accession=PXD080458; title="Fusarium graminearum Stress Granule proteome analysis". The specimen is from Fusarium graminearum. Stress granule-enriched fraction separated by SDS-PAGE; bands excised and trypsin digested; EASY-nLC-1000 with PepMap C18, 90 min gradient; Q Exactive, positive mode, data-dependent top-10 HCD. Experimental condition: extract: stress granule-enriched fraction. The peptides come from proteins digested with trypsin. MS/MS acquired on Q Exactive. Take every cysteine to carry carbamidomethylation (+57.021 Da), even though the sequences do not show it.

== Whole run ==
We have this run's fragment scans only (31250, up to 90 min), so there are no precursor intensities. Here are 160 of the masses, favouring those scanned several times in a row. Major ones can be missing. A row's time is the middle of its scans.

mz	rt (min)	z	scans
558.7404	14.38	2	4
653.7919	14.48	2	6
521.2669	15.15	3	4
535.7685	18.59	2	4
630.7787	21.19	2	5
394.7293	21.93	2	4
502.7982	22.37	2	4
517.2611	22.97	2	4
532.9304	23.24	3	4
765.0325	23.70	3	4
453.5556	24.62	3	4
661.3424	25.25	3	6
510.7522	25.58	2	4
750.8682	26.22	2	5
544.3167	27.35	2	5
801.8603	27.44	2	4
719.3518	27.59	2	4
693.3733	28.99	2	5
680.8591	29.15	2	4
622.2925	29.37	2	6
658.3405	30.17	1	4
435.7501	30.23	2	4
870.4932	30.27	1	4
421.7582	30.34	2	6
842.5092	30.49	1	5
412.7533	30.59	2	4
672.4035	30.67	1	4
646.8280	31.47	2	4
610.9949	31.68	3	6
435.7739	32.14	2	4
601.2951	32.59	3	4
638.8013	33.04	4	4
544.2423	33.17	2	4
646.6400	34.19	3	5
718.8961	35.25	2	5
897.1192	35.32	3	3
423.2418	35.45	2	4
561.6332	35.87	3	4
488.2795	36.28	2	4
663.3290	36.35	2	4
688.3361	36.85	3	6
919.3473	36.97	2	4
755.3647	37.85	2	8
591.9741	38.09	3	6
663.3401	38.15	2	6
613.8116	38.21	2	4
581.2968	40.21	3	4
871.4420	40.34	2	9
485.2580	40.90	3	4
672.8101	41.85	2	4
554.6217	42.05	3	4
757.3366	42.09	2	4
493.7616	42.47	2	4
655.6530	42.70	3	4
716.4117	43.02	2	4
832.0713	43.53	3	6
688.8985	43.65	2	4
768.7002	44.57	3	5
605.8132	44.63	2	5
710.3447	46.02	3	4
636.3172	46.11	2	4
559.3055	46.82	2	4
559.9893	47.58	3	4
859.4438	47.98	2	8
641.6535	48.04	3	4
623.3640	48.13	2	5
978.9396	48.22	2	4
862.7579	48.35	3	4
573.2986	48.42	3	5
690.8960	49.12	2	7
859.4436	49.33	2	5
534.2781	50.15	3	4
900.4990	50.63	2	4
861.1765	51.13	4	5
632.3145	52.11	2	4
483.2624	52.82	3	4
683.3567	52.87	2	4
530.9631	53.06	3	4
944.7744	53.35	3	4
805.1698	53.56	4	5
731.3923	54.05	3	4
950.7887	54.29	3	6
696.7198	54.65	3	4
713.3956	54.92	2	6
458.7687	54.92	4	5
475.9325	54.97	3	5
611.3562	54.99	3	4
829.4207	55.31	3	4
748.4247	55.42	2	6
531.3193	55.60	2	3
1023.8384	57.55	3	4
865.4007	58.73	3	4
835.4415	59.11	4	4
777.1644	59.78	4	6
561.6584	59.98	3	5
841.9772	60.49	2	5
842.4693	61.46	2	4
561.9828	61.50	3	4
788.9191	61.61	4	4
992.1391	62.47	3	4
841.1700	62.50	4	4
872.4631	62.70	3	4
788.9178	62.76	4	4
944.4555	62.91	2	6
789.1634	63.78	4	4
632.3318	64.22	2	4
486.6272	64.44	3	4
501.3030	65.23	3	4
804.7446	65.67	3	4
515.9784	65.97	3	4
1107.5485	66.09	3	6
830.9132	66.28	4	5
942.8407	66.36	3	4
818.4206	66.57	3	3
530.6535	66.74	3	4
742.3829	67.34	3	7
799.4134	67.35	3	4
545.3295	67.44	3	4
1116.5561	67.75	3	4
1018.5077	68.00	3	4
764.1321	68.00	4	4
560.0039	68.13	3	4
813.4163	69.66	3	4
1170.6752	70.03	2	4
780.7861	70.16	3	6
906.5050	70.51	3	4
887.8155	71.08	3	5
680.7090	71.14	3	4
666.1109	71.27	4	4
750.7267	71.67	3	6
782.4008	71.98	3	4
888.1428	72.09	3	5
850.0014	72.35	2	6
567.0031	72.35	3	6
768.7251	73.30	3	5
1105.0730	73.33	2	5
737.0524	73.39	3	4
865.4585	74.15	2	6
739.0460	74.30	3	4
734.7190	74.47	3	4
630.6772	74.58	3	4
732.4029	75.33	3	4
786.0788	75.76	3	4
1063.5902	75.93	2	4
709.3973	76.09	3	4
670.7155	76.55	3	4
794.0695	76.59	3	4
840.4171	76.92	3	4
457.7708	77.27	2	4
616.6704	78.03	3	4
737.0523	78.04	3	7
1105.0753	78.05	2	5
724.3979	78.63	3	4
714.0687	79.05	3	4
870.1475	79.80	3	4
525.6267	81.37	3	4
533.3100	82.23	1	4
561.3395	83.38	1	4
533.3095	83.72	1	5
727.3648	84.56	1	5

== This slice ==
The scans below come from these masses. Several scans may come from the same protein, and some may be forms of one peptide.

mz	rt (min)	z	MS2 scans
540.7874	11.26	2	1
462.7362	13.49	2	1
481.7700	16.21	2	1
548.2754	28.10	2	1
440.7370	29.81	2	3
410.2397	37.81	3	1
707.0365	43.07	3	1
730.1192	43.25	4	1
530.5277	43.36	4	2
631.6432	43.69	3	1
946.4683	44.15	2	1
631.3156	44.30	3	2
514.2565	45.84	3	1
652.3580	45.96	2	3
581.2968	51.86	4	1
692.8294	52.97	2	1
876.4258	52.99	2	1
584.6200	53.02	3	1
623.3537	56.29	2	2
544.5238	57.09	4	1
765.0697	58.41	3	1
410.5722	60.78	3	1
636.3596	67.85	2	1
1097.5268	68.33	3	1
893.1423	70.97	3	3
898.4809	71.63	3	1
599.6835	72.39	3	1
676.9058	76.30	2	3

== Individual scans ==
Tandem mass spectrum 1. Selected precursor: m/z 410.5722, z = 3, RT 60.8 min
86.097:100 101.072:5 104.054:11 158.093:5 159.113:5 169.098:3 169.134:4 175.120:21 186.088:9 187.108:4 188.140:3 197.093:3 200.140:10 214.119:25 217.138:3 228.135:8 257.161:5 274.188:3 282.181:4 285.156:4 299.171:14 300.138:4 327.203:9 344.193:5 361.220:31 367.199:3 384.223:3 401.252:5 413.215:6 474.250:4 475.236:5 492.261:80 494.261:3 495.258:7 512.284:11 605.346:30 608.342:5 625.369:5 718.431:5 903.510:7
Ion assignments:
L/I immonium 86.097
Q immonium 101.072
M immonium 104.054
y1-17 158.093
internal-SV-28 159.113
internal-SV-18 169.098
y1 175.120
internal-GQ 186.088
internal-SV 187.108
b2-17 197.093
internal-NI-28 200.140
b2 214.119
internal-NI 228.135
y2-17 257.161
y2 274.188
internal-NIG 285.156
internal-IGQ 299.171
b3 327.203
y3-17 344.193
y3 361.220
b4-17 367.199
b4 384.223
internal-NIGQ 413.215
y4-18 474.250
y4-17 475.236
y4 492.261
b5-17 495.258
b5 512.284
y5 605.346
b6-17 608.342
b6 625.369
y6 718.431
y8 903.510
Assignment: VNIGQILMSVR, probability 99%

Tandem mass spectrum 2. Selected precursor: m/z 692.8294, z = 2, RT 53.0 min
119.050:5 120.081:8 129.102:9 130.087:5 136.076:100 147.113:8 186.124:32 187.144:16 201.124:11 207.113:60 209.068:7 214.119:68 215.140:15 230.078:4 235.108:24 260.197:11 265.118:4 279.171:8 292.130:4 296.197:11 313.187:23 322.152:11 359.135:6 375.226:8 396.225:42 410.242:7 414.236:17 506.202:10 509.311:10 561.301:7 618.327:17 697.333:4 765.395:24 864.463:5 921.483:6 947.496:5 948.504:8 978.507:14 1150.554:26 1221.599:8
Ion assignments:
F immonium 120.081
y1-18 129.102
y1-17 130.087
Y immonium 136.076
y1 147.113
a2 207.113
internal-GGV 214.119
internal-GDG 230.078
b2 235.108
y2 260.197
b3 292.130
internal-GWD 359.135
y3 375.226
internal-FGWD 506.202
y4 561.301
y5 618.327
y6 765.395
y7 864.463
y8 921.483
y9 978.507
y11 1150.554
y12 1221.599
Assignment: YAGDGGVFGWDLK, probability 99%

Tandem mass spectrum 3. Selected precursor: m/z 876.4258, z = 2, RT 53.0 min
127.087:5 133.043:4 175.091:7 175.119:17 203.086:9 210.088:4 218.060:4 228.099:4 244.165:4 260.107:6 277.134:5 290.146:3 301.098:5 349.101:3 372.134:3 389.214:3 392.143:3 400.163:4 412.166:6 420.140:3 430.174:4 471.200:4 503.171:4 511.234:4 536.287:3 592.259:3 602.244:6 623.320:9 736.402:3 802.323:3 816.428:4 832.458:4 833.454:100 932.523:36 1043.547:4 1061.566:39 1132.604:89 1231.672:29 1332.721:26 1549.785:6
Ion assignments:
C(cam) immonium 133.043
a2 175.091
y1 175.119
b2 203.086
internal-GC 218.060
b3 260.107
y2 290.146
internal-MGC 349.101
y3 389.214
a4 392.143
b4 420.140
b5-18 503.171
y4 536.287
b6-18 602.244
y5 623.320
y6 736.402
b8-18 802.323
y7-17 816.428
y7 833.454
y8 932.523
y9-18 1043.547
y9 1061.566
y10 1132.604
y11 1231.672
y12 1332.721
y14 1549.785
Assignment: AMGCTVAEVPISFVDR, probability 99%

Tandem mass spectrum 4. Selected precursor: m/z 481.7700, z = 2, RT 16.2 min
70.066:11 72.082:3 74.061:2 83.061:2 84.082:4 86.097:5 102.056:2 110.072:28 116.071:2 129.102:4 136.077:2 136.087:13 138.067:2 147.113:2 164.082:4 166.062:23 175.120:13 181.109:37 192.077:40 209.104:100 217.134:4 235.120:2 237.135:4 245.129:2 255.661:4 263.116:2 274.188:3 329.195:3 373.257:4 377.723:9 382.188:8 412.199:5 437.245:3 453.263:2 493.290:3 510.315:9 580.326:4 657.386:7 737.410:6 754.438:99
Ion assignments:
P immonium 70.066
V immonium 72.082
H immonium 110.072
y1 175.120
a2 181.109
b2 209.104
internal-PF-28 217.134
internal-HP 235.120
internal-HV 237.135
internal-PF 245.129
y4^2 255.661
y2 274.188
y5^2 329.195
y3 373.257
y6^2 377.723
internal-HPF 382.188
y4-17 493.290
y4 510.315
internal-PFHVV 580.326
y5 657.386
y6-17 737.410
y6 754.438
Assignment: AHPFHVVR, probability 99%

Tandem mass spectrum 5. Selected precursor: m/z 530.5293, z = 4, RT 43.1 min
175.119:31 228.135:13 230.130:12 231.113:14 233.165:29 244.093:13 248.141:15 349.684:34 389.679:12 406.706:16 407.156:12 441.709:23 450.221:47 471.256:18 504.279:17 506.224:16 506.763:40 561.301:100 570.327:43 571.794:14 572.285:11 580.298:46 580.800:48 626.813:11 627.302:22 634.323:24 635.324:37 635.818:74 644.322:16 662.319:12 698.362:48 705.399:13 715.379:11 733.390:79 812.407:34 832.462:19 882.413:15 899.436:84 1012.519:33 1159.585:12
Ion assignments:
y1 175.119
internal-VQ 228.135
internal-DGA 244.093
y6^2 349.684
y7^2 406.706
internal-DGAY 407.156
y8-17^2 441.709
y8^2 450.221
y4 504.279
y9^2 506.763
y5 561.301
b6 570.327
y10^2 580.298
y10^2 iso1 580.800
y11-18^2 635.324
y11-17^2 635.818
y11^2 644.322
y6 698.362
a7 705.399
b7-18 715.379
b7 733.390
y7 812.407
b8 832.462
y8-17 882.413
y8 899.436
y9 1012.519
y10 1159.585
Assignment: VKVDGAYVQFLSNHGSLER, probability 99%

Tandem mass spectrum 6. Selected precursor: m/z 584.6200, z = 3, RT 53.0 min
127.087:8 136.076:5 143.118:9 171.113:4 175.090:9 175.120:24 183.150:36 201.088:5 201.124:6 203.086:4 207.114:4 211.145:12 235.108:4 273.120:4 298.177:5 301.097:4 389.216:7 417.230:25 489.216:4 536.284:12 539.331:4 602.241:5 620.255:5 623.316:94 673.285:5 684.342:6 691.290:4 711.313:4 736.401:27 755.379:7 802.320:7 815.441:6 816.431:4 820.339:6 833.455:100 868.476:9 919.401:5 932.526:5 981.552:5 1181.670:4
The same neutral mass as scan 3, in a different charge state and at about the same time. The peaks in common include that scan's b2, y1, y3, y4, y5, y6, y7 and y8.
Ion assignments:
internal-VA-28 143.118
internal-VA 171.113
a2 175.090
y1 175.120
internal-PI-28 183.150
internal-AE 201.088
internal-TV 201.124
b2 203.086
internal-SF-28 207.114
internal-PI 211.145
internal-SF 235.108
y2-17 273.120
internal-PIS 298.177
y3 389.216
y7^2 417.230
y4 536.284
b6-18 602.241
b6 620.255
y5 623.316
b7-18 673.285
b7 691.290
y6 736.401
b8-18 802.320
y7-18 815.441
y7-17 816.431
b8 820.339
y7 833.455
b9 919.401
y8 932.526
Assignment: AMGCTVAEVPISFVDR, probability 99%

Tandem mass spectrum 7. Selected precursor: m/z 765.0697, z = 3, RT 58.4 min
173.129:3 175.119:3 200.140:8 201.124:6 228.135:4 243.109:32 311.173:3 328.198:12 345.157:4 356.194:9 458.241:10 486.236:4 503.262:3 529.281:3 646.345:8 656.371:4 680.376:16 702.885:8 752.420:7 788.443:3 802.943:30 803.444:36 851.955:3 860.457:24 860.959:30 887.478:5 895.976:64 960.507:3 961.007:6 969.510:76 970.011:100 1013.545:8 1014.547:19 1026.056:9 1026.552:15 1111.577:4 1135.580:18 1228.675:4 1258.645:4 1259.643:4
Ion assignments:
internal-TV-28 173.129
y1 175.119
internal-NL-28 200.140
internal-TV 201.124
internal-NL 228.135
b3 243.109
a4 328.198
b4 356.194
b5-17 486.236
b5 503.262
y12^2 646.345
y6 680.376
y13^2 702.885
y14^2 752.420
y15^2 802.943
y15^2 iso1 803.444
y16^2 860.457
y16^2 iso1 860.959
y17^2 895.976
y18-18^2 960.507
y18-18^2 iso1 961.007
y18^2 969.510
y18^2 iso1 970.011
y19^2 1026.056
y19^2 iso1 1026.552
y11 1135.580
Assignment: GANLFADTVLRPGVSDLTGSFR, probability 99%

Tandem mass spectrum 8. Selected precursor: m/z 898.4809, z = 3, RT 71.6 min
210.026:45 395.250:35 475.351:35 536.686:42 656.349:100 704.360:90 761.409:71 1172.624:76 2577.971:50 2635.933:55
Ion assignments:
b6 656.349
y7 704.360
y12 1172.624
Assignment: M(ox)PANLLPLQSGIGNVANAIVGGLNESK, probability 60%

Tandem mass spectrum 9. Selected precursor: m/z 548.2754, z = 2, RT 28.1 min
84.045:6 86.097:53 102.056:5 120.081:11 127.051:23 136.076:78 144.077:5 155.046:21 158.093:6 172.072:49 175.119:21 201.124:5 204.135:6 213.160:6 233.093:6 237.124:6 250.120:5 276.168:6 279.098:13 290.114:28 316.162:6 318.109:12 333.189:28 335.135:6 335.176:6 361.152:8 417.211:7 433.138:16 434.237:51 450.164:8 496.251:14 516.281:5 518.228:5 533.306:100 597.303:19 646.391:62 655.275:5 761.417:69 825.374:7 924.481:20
Ion assignments:
L/I immonium 86.097
Y immonium 136.076
a2 144.077
b2-17 155.046
y1-17 158.093
b2 172.072
y1 175.119
internal-VT 201.124
internal-IV 213.160
y2 276.168
internal-YD 279.098
y3-17 316.162
b3-17 318.109
y3 333.189
b3 335.135
y4-17 417.211
b4-17 433.138
y4 434.237
b4 450.164
y5-17 516.281
y5 533.306
y6 646.391
y7 761.417
y8 924.481
Assignment: GNYDIVTGTR, probability 99%

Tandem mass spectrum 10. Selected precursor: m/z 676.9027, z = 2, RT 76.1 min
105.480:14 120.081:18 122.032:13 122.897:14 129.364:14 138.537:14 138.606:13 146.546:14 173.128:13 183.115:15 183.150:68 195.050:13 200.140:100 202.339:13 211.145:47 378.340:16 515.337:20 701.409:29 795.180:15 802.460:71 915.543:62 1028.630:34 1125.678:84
Ion assignments:
internal-LP-28 183.150
a2 200.140
internal-LP 211.145
y4 515.337
y5 701.409
y6 802.460
y7 915.543
y8 1028.630
y9 1125.678
Assignment: NLPIITWLLNR, probability 99%

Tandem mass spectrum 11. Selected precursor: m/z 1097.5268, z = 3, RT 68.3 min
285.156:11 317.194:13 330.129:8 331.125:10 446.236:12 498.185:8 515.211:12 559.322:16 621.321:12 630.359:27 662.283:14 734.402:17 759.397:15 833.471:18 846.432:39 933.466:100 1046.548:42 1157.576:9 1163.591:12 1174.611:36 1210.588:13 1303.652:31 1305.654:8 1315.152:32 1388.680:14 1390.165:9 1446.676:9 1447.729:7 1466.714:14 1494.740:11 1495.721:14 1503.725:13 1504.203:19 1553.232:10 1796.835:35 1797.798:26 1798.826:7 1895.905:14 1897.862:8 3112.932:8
Ion assignments:
b3 285.156
y3 317.194
internal-VDD 330.129
internal-SNE 331.125
y4 446.236
b5-17 498.185
b5 515.211
y5 559.322
internal-PLCIH 621.321
y6 630.359
b6 662.283
internal-PLCIHL 734.402
y7 759.397
y8 846.432
y9 933.466
y10 1046.548
y11-17 1157.576
y11 1174.611
y12 1303.652
y23^2 1315.152
y24^2 1388.680
y13 1466.714
b13 1494.740
y26^2 1503.725
y16 1796.835
y17 1895.905
Assignment: ANVDDFPLCIHLVSNEYEQLSSEALEAAR, probability 99%

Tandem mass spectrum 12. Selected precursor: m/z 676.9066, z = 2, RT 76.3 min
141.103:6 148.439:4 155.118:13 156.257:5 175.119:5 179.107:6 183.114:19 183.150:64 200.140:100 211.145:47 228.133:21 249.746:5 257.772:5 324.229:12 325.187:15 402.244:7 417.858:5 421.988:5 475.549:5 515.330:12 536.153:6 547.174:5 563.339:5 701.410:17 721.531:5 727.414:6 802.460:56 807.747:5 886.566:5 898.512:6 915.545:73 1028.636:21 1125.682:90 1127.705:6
The same precursor as scan 10 and at about the same time. The peaks in common include that scan's y4, y5, y6, y7, y8 and y9.
Ion assignments:
y1 175.119
internal-LP-28 183.150
a2 200.140
internal-LP 211.145
b2 228.133
internal-LPI 324.229
b3 325.187
y3 402.244
y4 515.330
y9^2 563.339
y5 701.410
y6 802.460
y7-17 898.512
y7 915.545
y8 1028.636
y9 1125.682
Assignment: NLPIITWLLNR, probability 99%

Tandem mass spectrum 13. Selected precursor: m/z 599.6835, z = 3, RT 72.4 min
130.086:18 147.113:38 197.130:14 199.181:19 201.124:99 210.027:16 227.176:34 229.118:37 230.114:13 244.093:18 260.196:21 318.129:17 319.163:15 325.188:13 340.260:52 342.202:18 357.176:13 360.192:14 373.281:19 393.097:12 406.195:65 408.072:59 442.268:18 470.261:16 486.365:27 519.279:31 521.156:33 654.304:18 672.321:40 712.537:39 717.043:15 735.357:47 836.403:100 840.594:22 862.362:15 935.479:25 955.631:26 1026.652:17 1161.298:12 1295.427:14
Ion assignments:
y1-17 130.086
y1 147.113
b2-18 197.130
y2 260.196
b3-18 325.188
internal-IIL 340.260
internal-DQI 357.176
y3 373.281
b4 442.268
internal-DQII 470.261
y4 486.365
b6-18 654.304
b6 672.321
y6 712.537
y7 840.594
y8 955.631
y9 1026.652
Assignment: ITQVDDVADQIILLIK, probability 99%

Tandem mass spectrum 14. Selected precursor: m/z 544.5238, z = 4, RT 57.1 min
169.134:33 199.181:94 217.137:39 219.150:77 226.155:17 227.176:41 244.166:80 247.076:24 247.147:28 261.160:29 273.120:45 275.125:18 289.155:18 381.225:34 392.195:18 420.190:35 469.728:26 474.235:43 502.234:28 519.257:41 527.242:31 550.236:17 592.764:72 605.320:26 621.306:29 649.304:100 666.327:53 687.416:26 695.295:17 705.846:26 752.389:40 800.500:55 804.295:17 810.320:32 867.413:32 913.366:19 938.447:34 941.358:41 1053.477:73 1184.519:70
Ion assignments:
internal-II-28 199.181
a2 219.150
y2-18 226.155
internal-II 227.176
y2 244.166
internal-MD 247.076
b2 247.147
internal-TGN 273.120
internal-HH 275.125
y3 381.225
internal-TGNF 420.190
y8^2 469.728
b5-17 502.234
b5 519.257
y9^2 527.242
y10^2 592.764
y5 605.320
y11^2 649.304
b6 666.327
y12^2 705.846
y6 752.389
y7 867.413
y8 938.447
y9 1053.477
y10 1184.519
Assignment: FVTGNFVIIMDADFSHHPK, probability 99%

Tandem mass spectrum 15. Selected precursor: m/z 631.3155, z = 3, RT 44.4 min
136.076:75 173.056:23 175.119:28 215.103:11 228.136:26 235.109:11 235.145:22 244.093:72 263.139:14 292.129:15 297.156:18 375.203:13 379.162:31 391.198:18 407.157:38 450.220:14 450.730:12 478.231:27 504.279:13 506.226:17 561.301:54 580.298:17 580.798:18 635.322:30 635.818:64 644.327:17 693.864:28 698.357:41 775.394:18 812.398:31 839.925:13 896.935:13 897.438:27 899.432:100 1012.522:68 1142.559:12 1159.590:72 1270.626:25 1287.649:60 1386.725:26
Against scan 5, the neutral mass is about 227.16 Da lighter. Shared peaks include scan 5's y6, y7, y8, y8^2, y9, y10, y10^2 and y11^2. Moved by the same mass: that scan's b7 to 506.226 (b5 here).
Ion assignments:
Y immonium 136.076
internal-DG 173.056
y1 175.119
b2 215.103
internal-VQ 228.136
internal-AY 235.109
internal-YV-28 235.145
internal-DGA 244.093
internal-YV 263.139
internal-GAY 292.129
internal-VQF 375.203
internal-YVQ 391.198
internal-DGAY 407.157
y8^2 450.220
a5 478.231
y4 504.279
b5 506.226
y5 561.301
y10^2 580.298
y10^2 iso1 580.798
y11-18^2 635.322
y11-17^2 635.818
y11^2 644.327
y12^2 693.864
y6 698.357
y13^2 775.394
y7 812.398
y16^2 896.935
y16^2 iso1 897.438
y8 899.432
y9 1012.522
y10-17 1142.559
y10 1159.590
y11-17 1270.626
y11 1287.649
y12 1386.725
Assignment: VDGAYVQFLSNHGSLER, probability 99%

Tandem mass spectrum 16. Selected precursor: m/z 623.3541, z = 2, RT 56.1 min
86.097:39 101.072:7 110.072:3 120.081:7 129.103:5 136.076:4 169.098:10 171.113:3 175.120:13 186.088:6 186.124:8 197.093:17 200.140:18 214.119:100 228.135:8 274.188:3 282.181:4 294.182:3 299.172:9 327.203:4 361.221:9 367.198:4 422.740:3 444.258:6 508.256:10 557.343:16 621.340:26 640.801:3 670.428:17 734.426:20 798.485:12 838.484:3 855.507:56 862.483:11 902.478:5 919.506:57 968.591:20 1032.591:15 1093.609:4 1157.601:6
Compared with scan 1, the neutral mass is about 16.00 Da heavier. The peaks in common include scan 1's b2, b3, y1, y2 and y3. Moved by the same mass: scan 1's y4 to 508.256, y5 to 621.340, y6 to 734.426, y8 to 919.506.
Ion assignments:
L/I immonium 86.097
Q immonium 101.072
internal-IG 171.113
y1 175.120
internal-GQ 186.088
a2 186.124
b2-17 197.093
internal-NI-28 200.140
b2 214.119
internal-NI 228.135
y2 274.188
internal-IGQ 299.172
b3 327.203
y3 361.221
b4-17 367.198
y7-18^2 422.740
y4-64 444.258
y4 508.256
y5-64 557.343
y5 621.340
y6-64 670.428
y6 734.426
y7-64 798.485
y8-64 855.507
y7 862.483
y8-17 902.478
y8 919.506
y9-64 968.591
y9 1032.591
Assignment: VNIGQILM(ox)SVR, probability 99%

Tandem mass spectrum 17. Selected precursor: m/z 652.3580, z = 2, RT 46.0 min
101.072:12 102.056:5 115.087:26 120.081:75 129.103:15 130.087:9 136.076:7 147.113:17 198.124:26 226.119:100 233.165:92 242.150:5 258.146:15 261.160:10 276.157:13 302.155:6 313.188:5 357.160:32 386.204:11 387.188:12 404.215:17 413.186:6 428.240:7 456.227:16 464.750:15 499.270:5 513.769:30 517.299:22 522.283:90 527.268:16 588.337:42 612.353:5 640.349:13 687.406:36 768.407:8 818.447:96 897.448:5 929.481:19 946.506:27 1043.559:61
Ion assignments:
Q immonium 101.072
E immonium 102.056
F immonium 120.081
y1-18 129.103
y1-17 130.087
y1 147.113
internal-PQ-28 198.124
internal-PQ 226.119
a2 233.165
internal-LQ 242.150
y2-18 258.146
b2 261.160
y2 276.157
internal-MVA 302.155
internal-ALQ 313.188
internal-PQM 357.160
y3-18 386.204
y3-17 387.188
y3 404.215
internal-PQMV 456.227
y8-18^2 464.750
y9-17^2 513.769
y4 517.299
y9^2 522.283
internal-PQMVA 527.268
y5 588.337
internal-PQMVAL 640.349
y6 687.406
y7 818.447
y8-17 929.481
y8 946.506
y9 1043.559
Assignment: FIPQMVALQEK, probability 99%

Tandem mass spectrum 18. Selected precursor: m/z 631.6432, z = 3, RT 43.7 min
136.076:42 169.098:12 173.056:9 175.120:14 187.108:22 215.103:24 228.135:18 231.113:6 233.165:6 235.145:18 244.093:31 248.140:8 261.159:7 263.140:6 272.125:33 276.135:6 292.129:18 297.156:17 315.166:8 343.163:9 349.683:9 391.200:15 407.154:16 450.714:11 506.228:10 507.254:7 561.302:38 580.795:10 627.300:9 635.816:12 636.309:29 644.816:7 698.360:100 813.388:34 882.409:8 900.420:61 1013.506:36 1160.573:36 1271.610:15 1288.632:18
Relative to scan 15, the neutral mass is about 0.98 Da heavier. The peaks in common include that scan's b2, b5, y1, y5 and y6. Moved by the same mass, divided by the ion's charge: that scan's y7 to 813.388, y8 to 900.420, y8^2 to 450.714, y9 to 1013.506, y10 to 1160.573.
Ion assignments:
Y immonium 136.076
internal-DG 173.056
y1 175.120
a2 187.108
b2 215.103
internal-VQ 228.135
internal-FL-28 233.165
internal-YV-28 235.145
internal-DGA 244.093
internal-QF-28 248.140
internal-FL 261.159
internal-YV 263.140
b3 272.125
internal-QF 276.135
internal-GAY 292.129
a4 315.166
b4 343.163
y6^2 349.683
internal-YVQ 391.200
y8^2 450.714
b5 506.228
y9^2 507.254
y5 561.302
y10^2 580.795
y11-18^2 635.816
y11-17^2 636.309
y11^2 644.816
y6 698.360
y7 813.388
y8-18 882.409
y8 900.420
y9 1013.506
y10 1160.573
y11-17 1271.610
y11 1288.632
Assignment: VDGAYVQFLSN(deam)HGSLER, probability 99%

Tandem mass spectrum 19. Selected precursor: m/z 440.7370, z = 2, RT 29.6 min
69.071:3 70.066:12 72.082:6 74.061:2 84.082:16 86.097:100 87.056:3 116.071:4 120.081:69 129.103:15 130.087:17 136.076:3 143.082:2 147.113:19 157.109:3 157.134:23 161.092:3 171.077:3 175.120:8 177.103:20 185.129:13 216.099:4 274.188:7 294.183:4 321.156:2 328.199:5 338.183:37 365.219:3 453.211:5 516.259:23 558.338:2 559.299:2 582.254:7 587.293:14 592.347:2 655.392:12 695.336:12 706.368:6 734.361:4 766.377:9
Ion assignments:
P immonium 70.066
K-17 immonium 84.082
F immonium 120.081
y1-18 129.103
y1-17 130.087
y1 147.113
y2 294.183
y3 365.219
b4 516.259
a5 559.299
b5 587.293
y6-18 706.368
b6 734.361
Assignment: RFPDAFK, probability 95%

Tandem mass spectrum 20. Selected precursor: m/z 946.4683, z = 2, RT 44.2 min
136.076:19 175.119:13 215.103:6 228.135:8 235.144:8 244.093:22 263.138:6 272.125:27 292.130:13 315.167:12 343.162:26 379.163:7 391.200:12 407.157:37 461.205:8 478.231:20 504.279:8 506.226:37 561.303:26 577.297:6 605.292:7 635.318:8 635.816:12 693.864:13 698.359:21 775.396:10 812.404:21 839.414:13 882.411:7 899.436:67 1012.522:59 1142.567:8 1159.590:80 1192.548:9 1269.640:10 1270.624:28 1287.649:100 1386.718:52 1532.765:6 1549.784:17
The same neutral mass as scan 15, in a different charge state and at about the same time. The peaks in common include scan 15's y7, y8, y9, y10, y11, y12, y12^2 and y13^2.
Ion assignments:
Y immonium 136.076
y1 175.119
b2 215.103
internal-VQ 228.135
internal-YV-28 235.144
internal-DGA 244.093
internal-YV 263.138
b3 272.125
internal-GAY 292.130
a4 315.167
b4 343.162
internal-YVQ 391.200
internal-DGAY 407.157
a5 478.231
y4 504.279
b5 506.226
y5 561.303
a6 577.297
b6 605.292
y11-18^2 635.318
y11-17^2 635.816
y12^2 693.864
y6 698.359
y13^2 775.396
y7 812.404
y8-17 882.411
y8 899.436
y9 1012.522
y10-17 1142.567
y10 1159.590
y11-18 1269.640
y11-17 1270.624
y11 1287.649
y12 1386.718
y13-17 1532.765
y13 1549.784
Assignment: VDGAYVQFLSNHGSLER, probability 99%

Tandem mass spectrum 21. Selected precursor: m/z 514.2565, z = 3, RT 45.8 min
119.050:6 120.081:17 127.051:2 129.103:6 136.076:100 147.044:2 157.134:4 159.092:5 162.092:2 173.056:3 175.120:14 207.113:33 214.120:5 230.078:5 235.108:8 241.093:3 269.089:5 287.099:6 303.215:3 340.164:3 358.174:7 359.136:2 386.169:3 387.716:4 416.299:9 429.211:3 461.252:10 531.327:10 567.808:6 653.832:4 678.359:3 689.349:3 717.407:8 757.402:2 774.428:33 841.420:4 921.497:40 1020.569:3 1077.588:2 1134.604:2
Compared with scan 2, this peptide measures about 156.10 Da heavier. Recurring here: scan 2's b2. Moved by the same mass: scan 2's y1 to 303.215 (y2 here), y2 to 416.299 (y3 here), y3 to 531.327 (y4 here), y4 to 717.407 (y5 here), y5 to 774.428 (y6 here).
Ion assignments:
F immonium 120.081
Y immonium 136.076
W immonium 159.092
internal-GD 173.056
y1 175.120
a2 207.113
internal-GGV 214.120
internal-GDG 230.078
b2 235.108
internal-GDGG 287.099
y2 303.215
internal-GWD 359.136
y6^2 387.716
y3 416.299
y7^2 461.252
y4 531.327
y10^2 567.808
y12^2 653.832
y13^2 689.349
y5 717.407
y6-17 757.402
y6 774.428
y7 921.497
y8 1020.569
y9 1077.588
y10 1134.604
Assignment: YAGDGGVFGWDLKR, probability 99%

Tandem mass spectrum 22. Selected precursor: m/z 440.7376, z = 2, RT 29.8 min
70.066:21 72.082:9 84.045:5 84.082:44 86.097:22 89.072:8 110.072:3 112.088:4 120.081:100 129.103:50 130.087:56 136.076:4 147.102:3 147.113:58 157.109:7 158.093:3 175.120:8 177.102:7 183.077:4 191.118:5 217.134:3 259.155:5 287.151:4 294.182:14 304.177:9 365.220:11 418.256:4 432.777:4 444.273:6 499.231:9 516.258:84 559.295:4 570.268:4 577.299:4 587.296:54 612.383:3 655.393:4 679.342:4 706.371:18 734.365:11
The same precursor as scan 19 and at about the same time. Recurring here: that scan's b4, b5, b6, y1, y2 and y3.
Ion assignments:
P immonium 70.066
K-17 immonium 84.082
R-17 immonium 112.088
F immonium 120.081
y1-18 129.103
y1-17 130.087
y1 147.113
b2-17 287.151
y2 294.182
b2 304.177
y3 365.220
b4-17 499.231
b4 516.258
b5-17 570.268
y5 577.299
b5 587.296
a6 706.371
b6 734.365
Assignment: RFPDAFK, probability 99%

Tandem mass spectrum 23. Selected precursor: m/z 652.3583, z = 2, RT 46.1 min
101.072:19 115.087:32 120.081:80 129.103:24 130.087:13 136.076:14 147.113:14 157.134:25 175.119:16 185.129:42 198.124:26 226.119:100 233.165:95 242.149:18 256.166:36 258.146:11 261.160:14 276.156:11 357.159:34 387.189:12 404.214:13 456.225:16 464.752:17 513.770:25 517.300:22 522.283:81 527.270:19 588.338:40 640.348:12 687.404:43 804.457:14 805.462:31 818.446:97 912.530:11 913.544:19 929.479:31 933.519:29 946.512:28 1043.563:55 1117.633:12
Same precursor as scan 17 and at about the same time. Recurring here: scan 17's y3, y4, y5, y6, y7, y8, y9 and y9^2.
Ion assignments:
Q immonium 101.072
F immonium 120.081
y1-18 129.103
y1-17 130.087
y1 147.113
internal-AL-28 157.134
internal-AL 185.129
internal-PQ-28 198.124
internal-PQ 226.119
a2 233.165
internal-LQ 242.149
y2-18 258.146
b2 261.160
y2 276.156
internal-PQM 357.159
y3-17 387.189
y3 404.214
y8-18^2 464.752
y9-17^2 513.770
y4 517.300
y9^2 522.283
internal-PQMVA 527.270
y5 588.338
internal-PQMVAL 640.348
y6 687.404
y7 818.446
y8-17 929.479
y8 946.512
y9 1043.563
Assignment: FIPQMVALQEK, probability 99%

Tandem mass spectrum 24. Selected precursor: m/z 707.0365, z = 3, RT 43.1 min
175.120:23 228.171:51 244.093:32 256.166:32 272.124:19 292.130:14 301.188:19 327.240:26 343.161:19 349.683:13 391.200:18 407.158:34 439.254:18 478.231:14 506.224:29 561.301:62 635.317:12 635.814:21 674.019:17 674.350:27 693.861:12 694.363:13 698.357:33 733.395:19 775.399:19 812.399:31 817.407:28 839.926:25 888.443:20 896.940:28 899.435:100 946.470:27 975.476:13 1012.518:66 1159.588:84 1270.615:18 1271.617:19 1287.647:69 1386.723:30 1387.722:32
The same neutral mass as scan 5, in a different charge state and at about the same time. Shared peaks include that scan's y1, y5, y6, y6^2, y7, y8, y9 and y10.
Ion assignments:
y1 175.120
b2 228.171
internal-DGA 244.093
internal-VDG 272.124
internal-GAY 292.130
b3 327.240
internal-VDGA 343.161
y6^2 349.683
internal-YVQ 391.200
internal-DGAY 407.158
y5 561.301
y11-18^2 635.317
y11-17^2 635.814
y18^3 674.019
y18^3 iso1 674.350
y12^2 693.861
y12^2 iso1 694.363
y6 698.357
b7 733.395
y13^2 775.399
y7 812.399
y16^2 896.940
y8 899.435
y17^2 946.470
y9 1012.518
y10 1159.588
y11-17 1270.615
y11-17 iso1 1271.617
y11 1287.647
y12 1386.723
y12 iso1 1387.722
Assignment: VKVDGAYVQFLSNHGSLER, probability 99%

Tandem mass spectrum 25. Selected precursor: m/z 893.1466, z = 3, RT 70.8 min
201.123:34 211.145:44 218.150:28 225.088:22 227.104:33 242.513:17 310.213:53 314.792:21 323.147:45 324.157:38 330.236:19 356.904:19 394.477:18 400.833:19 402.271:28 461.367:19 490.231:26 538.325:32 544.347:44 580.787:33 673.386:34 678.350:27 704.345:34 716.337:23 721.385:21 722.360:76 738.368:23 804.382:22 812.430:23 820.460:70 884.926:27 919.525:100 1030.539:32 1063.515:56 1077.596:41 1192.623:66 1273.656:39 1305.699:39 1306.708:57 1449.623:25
Ion assignments: no ion series assigned
Assignment: unidentified

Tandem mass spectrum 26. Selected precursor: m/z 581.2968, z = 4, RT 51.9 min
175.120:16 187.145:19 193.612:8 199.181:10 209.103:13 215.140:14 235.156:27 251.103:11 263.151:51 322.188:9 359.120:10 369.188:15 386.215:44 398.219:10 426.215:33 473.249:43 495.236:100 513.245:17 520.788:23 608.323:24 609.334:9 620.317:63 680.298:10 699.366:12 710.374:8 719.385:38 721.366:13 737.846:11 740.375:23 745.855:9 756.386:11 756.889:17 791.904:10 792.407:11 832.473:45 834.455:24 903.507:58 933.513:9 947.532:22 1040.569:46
Ion assignments: no ion series assigned
Assignment: none found

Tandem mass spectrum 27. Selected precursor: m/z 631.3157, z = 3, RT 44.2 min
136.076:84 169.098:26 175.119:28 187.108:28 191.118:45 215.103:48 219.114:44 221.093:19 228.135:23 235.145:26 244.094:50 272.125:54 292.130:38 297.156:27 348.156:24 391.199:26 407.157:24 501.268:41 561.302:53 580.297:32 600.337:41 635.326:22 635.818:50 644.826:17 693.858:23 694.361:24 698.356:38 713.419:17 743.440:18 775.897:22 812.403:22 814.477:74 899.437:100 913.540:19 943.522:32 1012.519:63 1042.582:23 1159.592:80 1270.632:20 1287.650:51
The same precursor as scan 15 and at about the same time. Shared peaks include scan 15's y6, y7, y8, y9, y10, y10^2, y11 and y12^2.
Ion assignments:
Y immonium 136.076
y1 175.119
a2 187.108
b2 215.103
internal-VQ 228.135
internal-DGA 244.094
b3 272.125
internal-GAY 292.130
internal-YVQ 391.199
internal-DGAY 407.157
y5 561.302
y10^2 580.297
y11-18^2 635.326
y11-17^2 635.818
y12^2 693.858
y12^2 iso1 694.361
y6 698.356
y7 812.403
y8 899.437
y9 1012.519
y10 1159.592
y11-17 1270.632
y11 1287.650
Assignment: VDGAYVQFLSNHGSLER, probability 99%

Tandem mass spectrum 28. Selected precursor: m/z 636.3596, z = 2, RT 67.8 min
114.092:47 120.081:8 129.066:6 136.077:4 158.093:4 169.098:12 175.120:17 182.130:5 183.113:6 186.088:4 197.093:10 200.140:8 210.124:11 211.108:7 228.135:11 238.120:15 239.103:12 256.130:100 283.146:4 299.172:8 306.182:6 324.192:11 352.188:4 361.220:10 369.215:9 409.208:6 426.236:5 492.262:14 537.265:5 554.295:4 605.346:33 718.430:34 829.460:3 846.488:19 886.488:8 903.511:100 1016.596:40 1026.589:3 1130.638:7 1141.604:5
Compared with scan 1, the neutral mass is about 42.01 Da heavier. The peaks in common include scan 1's y1, y3, y4, y5, y6 and y8. Moved by the same mass: scan 1's b2 to 256.130, b3 to 369.215, b4 to 426.236, b5 to 554.295.
Ion assignments:
a1 114.092
y1-17 158.093
y1 175.120
internal-GQ 186.088
a2 228.135
b2-18 238.120
b2-17 239.103
b2 256.130
internal-IGQ 299.172
b3-17 352.188
y3 361.220
b3 369.215
b4-17 409.208
b4 426.236
y4 492.262
b5-17 537.265
b5 554.295
y5 605.346
y6 718.430
y7-17 829.460
y7 846.488
y8-17 886.488
y8 903.511
y9 1016.596
y10 1130.638
Assignment: (ac)-VNIGQILMSVR, probability 60%

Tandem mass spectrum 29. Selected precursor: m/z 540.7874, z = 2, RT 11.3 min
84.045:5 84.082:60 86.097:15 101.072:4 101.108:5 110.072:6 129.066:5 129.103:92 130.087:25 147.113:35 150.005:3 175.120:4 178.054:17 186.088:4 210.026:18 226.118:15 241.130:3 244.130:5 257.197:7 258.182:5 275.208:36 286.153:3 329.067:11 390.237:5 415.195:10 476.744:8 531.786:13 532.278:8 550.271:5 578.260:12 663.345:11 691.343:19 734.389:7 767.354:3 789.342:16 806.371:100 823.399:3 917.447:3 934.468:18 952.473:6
Ion assignments:
E-18 immonium 84.045
K-17 immonium 84.082
L/I immonium 86.097
K immonium 101.108
y1-18 129.103
y1-17 130.087
y1 147.113
internal-DK 244.130
y2-18 257.197
y2-17 258.182
y2 275.208
b2 286.153
y3 390.237
b3 415.195
parent-18^2 531.786
parent-17^2 532.278
b4 578.260
a5 663.345
b5 691.343
b6-17 789.342
b6 806.371
b7-17 917.447
b7 934.468
Assignment: REEYLDKK, probability 99%

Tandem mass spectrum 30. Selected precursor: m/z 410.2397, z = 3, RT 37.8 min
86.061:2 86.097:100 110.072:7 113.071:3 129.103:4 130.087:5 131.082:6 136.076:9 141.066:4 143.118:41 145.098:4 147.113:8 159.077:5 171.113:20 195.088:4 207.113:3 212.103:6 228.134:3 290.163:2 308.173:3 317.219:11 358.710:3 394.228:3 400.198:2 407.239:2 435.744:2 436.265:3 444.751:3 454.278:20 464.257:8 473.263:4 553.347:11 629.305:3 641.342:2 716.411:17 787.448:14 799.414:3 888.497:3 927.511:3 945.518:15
Ion assignments:
L/I immonium 86.097
H immonium 110.072
y1-18 129.103
y1-17 130.087
internal-GT-28 131.082
Y immonium 136.076
internal-GT-18 141.066
a2 143.118
y1 147.113
internal-GT 159.077
b2 171.113
internal-HG 195.088
internal-GLG 228.134
internal-HGL 308.173
y3 317.219
y6^2 358.710
y7^2 394.228
internal-YVH 400.198
internal-VHGL 407.239
y8-18^2 435.744
y4-18 436.265
y8^2 444.751
y4 454.278
y9-18^2 464.257
y9^2 473.263
y5 553.347
y6 716.411
y7 787.448
y8 888.497
y9-18 927.511
y9 945.518
Assignment: LGLGTAYVHGLK, probability 99%

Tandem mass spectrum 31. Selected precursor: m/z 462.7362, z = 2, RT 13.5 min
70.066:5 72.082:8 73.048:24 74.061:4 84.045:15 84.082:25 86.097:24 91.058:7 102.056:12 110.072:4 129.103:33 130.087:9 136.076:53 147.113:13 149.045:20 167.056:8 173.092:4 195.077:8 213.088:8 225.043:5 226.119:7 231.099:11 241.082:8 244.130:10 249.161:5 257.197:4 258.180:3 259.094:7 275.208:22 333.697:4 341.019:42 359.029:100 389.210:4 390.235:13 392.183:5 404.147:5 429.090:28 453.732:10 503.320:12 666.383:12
Against scan 29, the neutral mass is about 156.10 Da lighter. Shared peaks include scan 29's y1, y2 and y3. Shifted by that mass: that scan's b3 to 259.094 (b2 here).
Ion assignments:
E-18 immonium 84.045
K-17 immonium 84.082
L/I immonium 86.097
a1 102.056
y1-18 129.103
y1-17 130.087
Y immonium 136.076
y1 147.113
a2 231.099
b2-18 241.082
y2-18 257.197
y2-17 258.180
b2 259.094
y2 275.208
y5^2 333.697
y6-18^2 389.210
y3 390.235
internal-YLD 392.183
b3-18 404.147
parent-18^2 453.732
y4 503.320
y5 666.383
Assignment: EEYLDKK, probability 99%

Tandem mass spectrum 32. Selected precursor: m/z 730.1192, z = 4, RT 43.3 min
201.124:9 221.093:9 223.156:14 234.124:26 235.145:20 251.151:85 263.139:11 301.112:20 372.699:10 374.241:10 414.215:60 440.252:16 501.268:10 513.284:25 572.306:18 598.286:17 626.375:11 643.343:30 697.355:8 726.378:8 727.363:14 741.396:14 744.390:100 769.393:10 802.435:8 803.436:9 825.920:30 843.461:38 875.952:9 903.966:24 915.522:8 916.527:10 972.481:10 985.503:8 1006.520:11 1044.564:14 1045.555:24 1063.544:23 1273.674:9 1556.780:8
Ion assignments: no ion series assigned
Assignment: unknown

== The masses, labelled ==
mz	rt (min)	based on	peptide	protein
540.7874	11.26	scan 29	REEYLDKK	Uncharacterized protein (A0A2H3FK89)
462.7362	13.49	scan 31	EEYLDKK	Uncharacterized protein (A0A2H3FK89)
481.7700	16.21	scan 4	AHPFHVVR	Uncharacterized protein (A0A2H3FK89)
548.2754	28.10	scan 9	GNYDIVTGTR	Dolichol-phosphate mannosyltransferase subunit 1 (A0A2H3GEA3)
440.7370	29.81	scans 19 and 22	RFPDAFK	Uncharacterized protein (A0A2H3FK89)
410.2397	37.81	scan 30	LGLGTAYVHGLK	Dolichol-phosphate mannosyltransferase subunit 1 (A0A2H3GEA3)
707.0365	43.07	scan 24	VKVDGAYVQFLSNHGSLER	Uncharacterized protein (A0A2H3FK89)
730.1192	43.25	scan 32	unknown	-
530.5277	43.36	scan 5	VKVDGAYVQFLSNHGSLER	Uncharacterized protein (A0A2H3FK89)
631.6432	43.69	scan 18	VDGAYVQFLSN(deam)HGSLER	Uncharacterized protein (A0A2H3FK89)
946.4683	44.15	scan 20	VDGAYVQFLSNHGSLER	Uncharacterized protein (A0A2H3FK89)
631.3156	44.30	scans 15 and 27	VDGAYVQFLSNHGSLER	Uncharacterized protein (A0A2H3FK89)
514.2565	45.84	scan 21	YAGDGGVFGWDLKR	Dolichol-phosphate mannosyltransferase subunit 1 (A0A2H3GEA3)
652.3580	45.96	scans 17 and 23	FIPQMVALQEK	Dolichol-phosphate mannosyltransferase subunit 1 (A0A2H3GEA3)
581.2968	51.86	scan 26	unknown	-
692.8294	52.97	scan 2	YAGDGGVFGWDLK	Dolichol-phosphate mannosyltransferase subunit 1 (A0A2H3GEA3)
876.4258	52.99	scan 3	AMGCTVAEVPISFVDR	Dolichol-phosphate mannosyltransferase subunit 1 (A0A2H3GEA3)
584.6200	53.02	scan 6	AMGCTVAEVPISFVDR	Dolichol-phosphate mannosyltransferase subunit 1 (A0A2H3GEA3)
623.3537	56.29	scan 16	VNIGQILM(ox)SVR	Uncharacterized protein (A0A2H3FK89)
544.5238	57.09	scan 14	FVTGNFVIIMDADFSHHPK	Dolichol-phosphate mannosyltransferase subunit 1 (A0A2H3GEA3)
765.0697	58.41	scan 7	GANLFADTVLRPGVSDLTGSFR	Dolichol-phosphate mannosyltransferase subunit 1 (A0A2H3GEA3)
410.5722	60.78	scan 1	VNIGQILMSVR	Uncharacterized protein (A0A2H3FK89)
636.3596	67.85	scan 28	(ac)-VNIGQILMSVR (uncertain)	Uncharacterized protein (A0A2H3FK89), if the peptide is right
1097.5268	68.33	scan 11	ANVDDFPLCIHLVSNEYEQLSSEALEAAR	Uncharacterized protein (A0A2H3FK89)
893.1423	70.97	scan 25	unknown	-
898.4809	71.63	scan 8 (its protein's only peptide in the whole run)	M(ox)PANLLPLQSGIGNVANAIVGGLNESK (uncertain)	Acetyl-CoA hydrolase (A0A2H3G706), if the peptide is right (rests on one peptide)
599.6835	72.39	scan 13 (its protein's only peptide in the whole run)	ITQVDDVADQIILLIK	Granaticin polyketide synthase ketoacyl reductase 2 (A0A679NJN8) (rests on one peptide)
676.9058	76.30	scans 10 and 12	NLPIITWLLNR	Dolichol-phosphate mannosyltransferase subunit 1 (A0A2H3GEA3)

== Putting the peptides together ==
- Scans 1, 4, 5, 11, 15, 16, 18, 19, 20, 22, 24, 27, 29 and 31: 8 peptides of Uncharacterized protein (FUG_LOCUS35048, A0A2H3FK89, Gibberella zeae). These scans cover residues 41-69, 91-98, 129-139, 178-185, 190-208 and 212-218 of its 221 residues. Scan 28 may belong here too.
- Scans 2, 3, 6, 7, 9, 10, 12, 14, 17, 21, 23 and 30: 9 peptides of Dolichol-phosphate mannosyltransferase subunit 1 (FUG_LOCUS133215, A0A2H3GEA3, Gibberella zeae). These scans cover residues 20-30, 76-141, 147-168 and 199-214 of its 240 residues.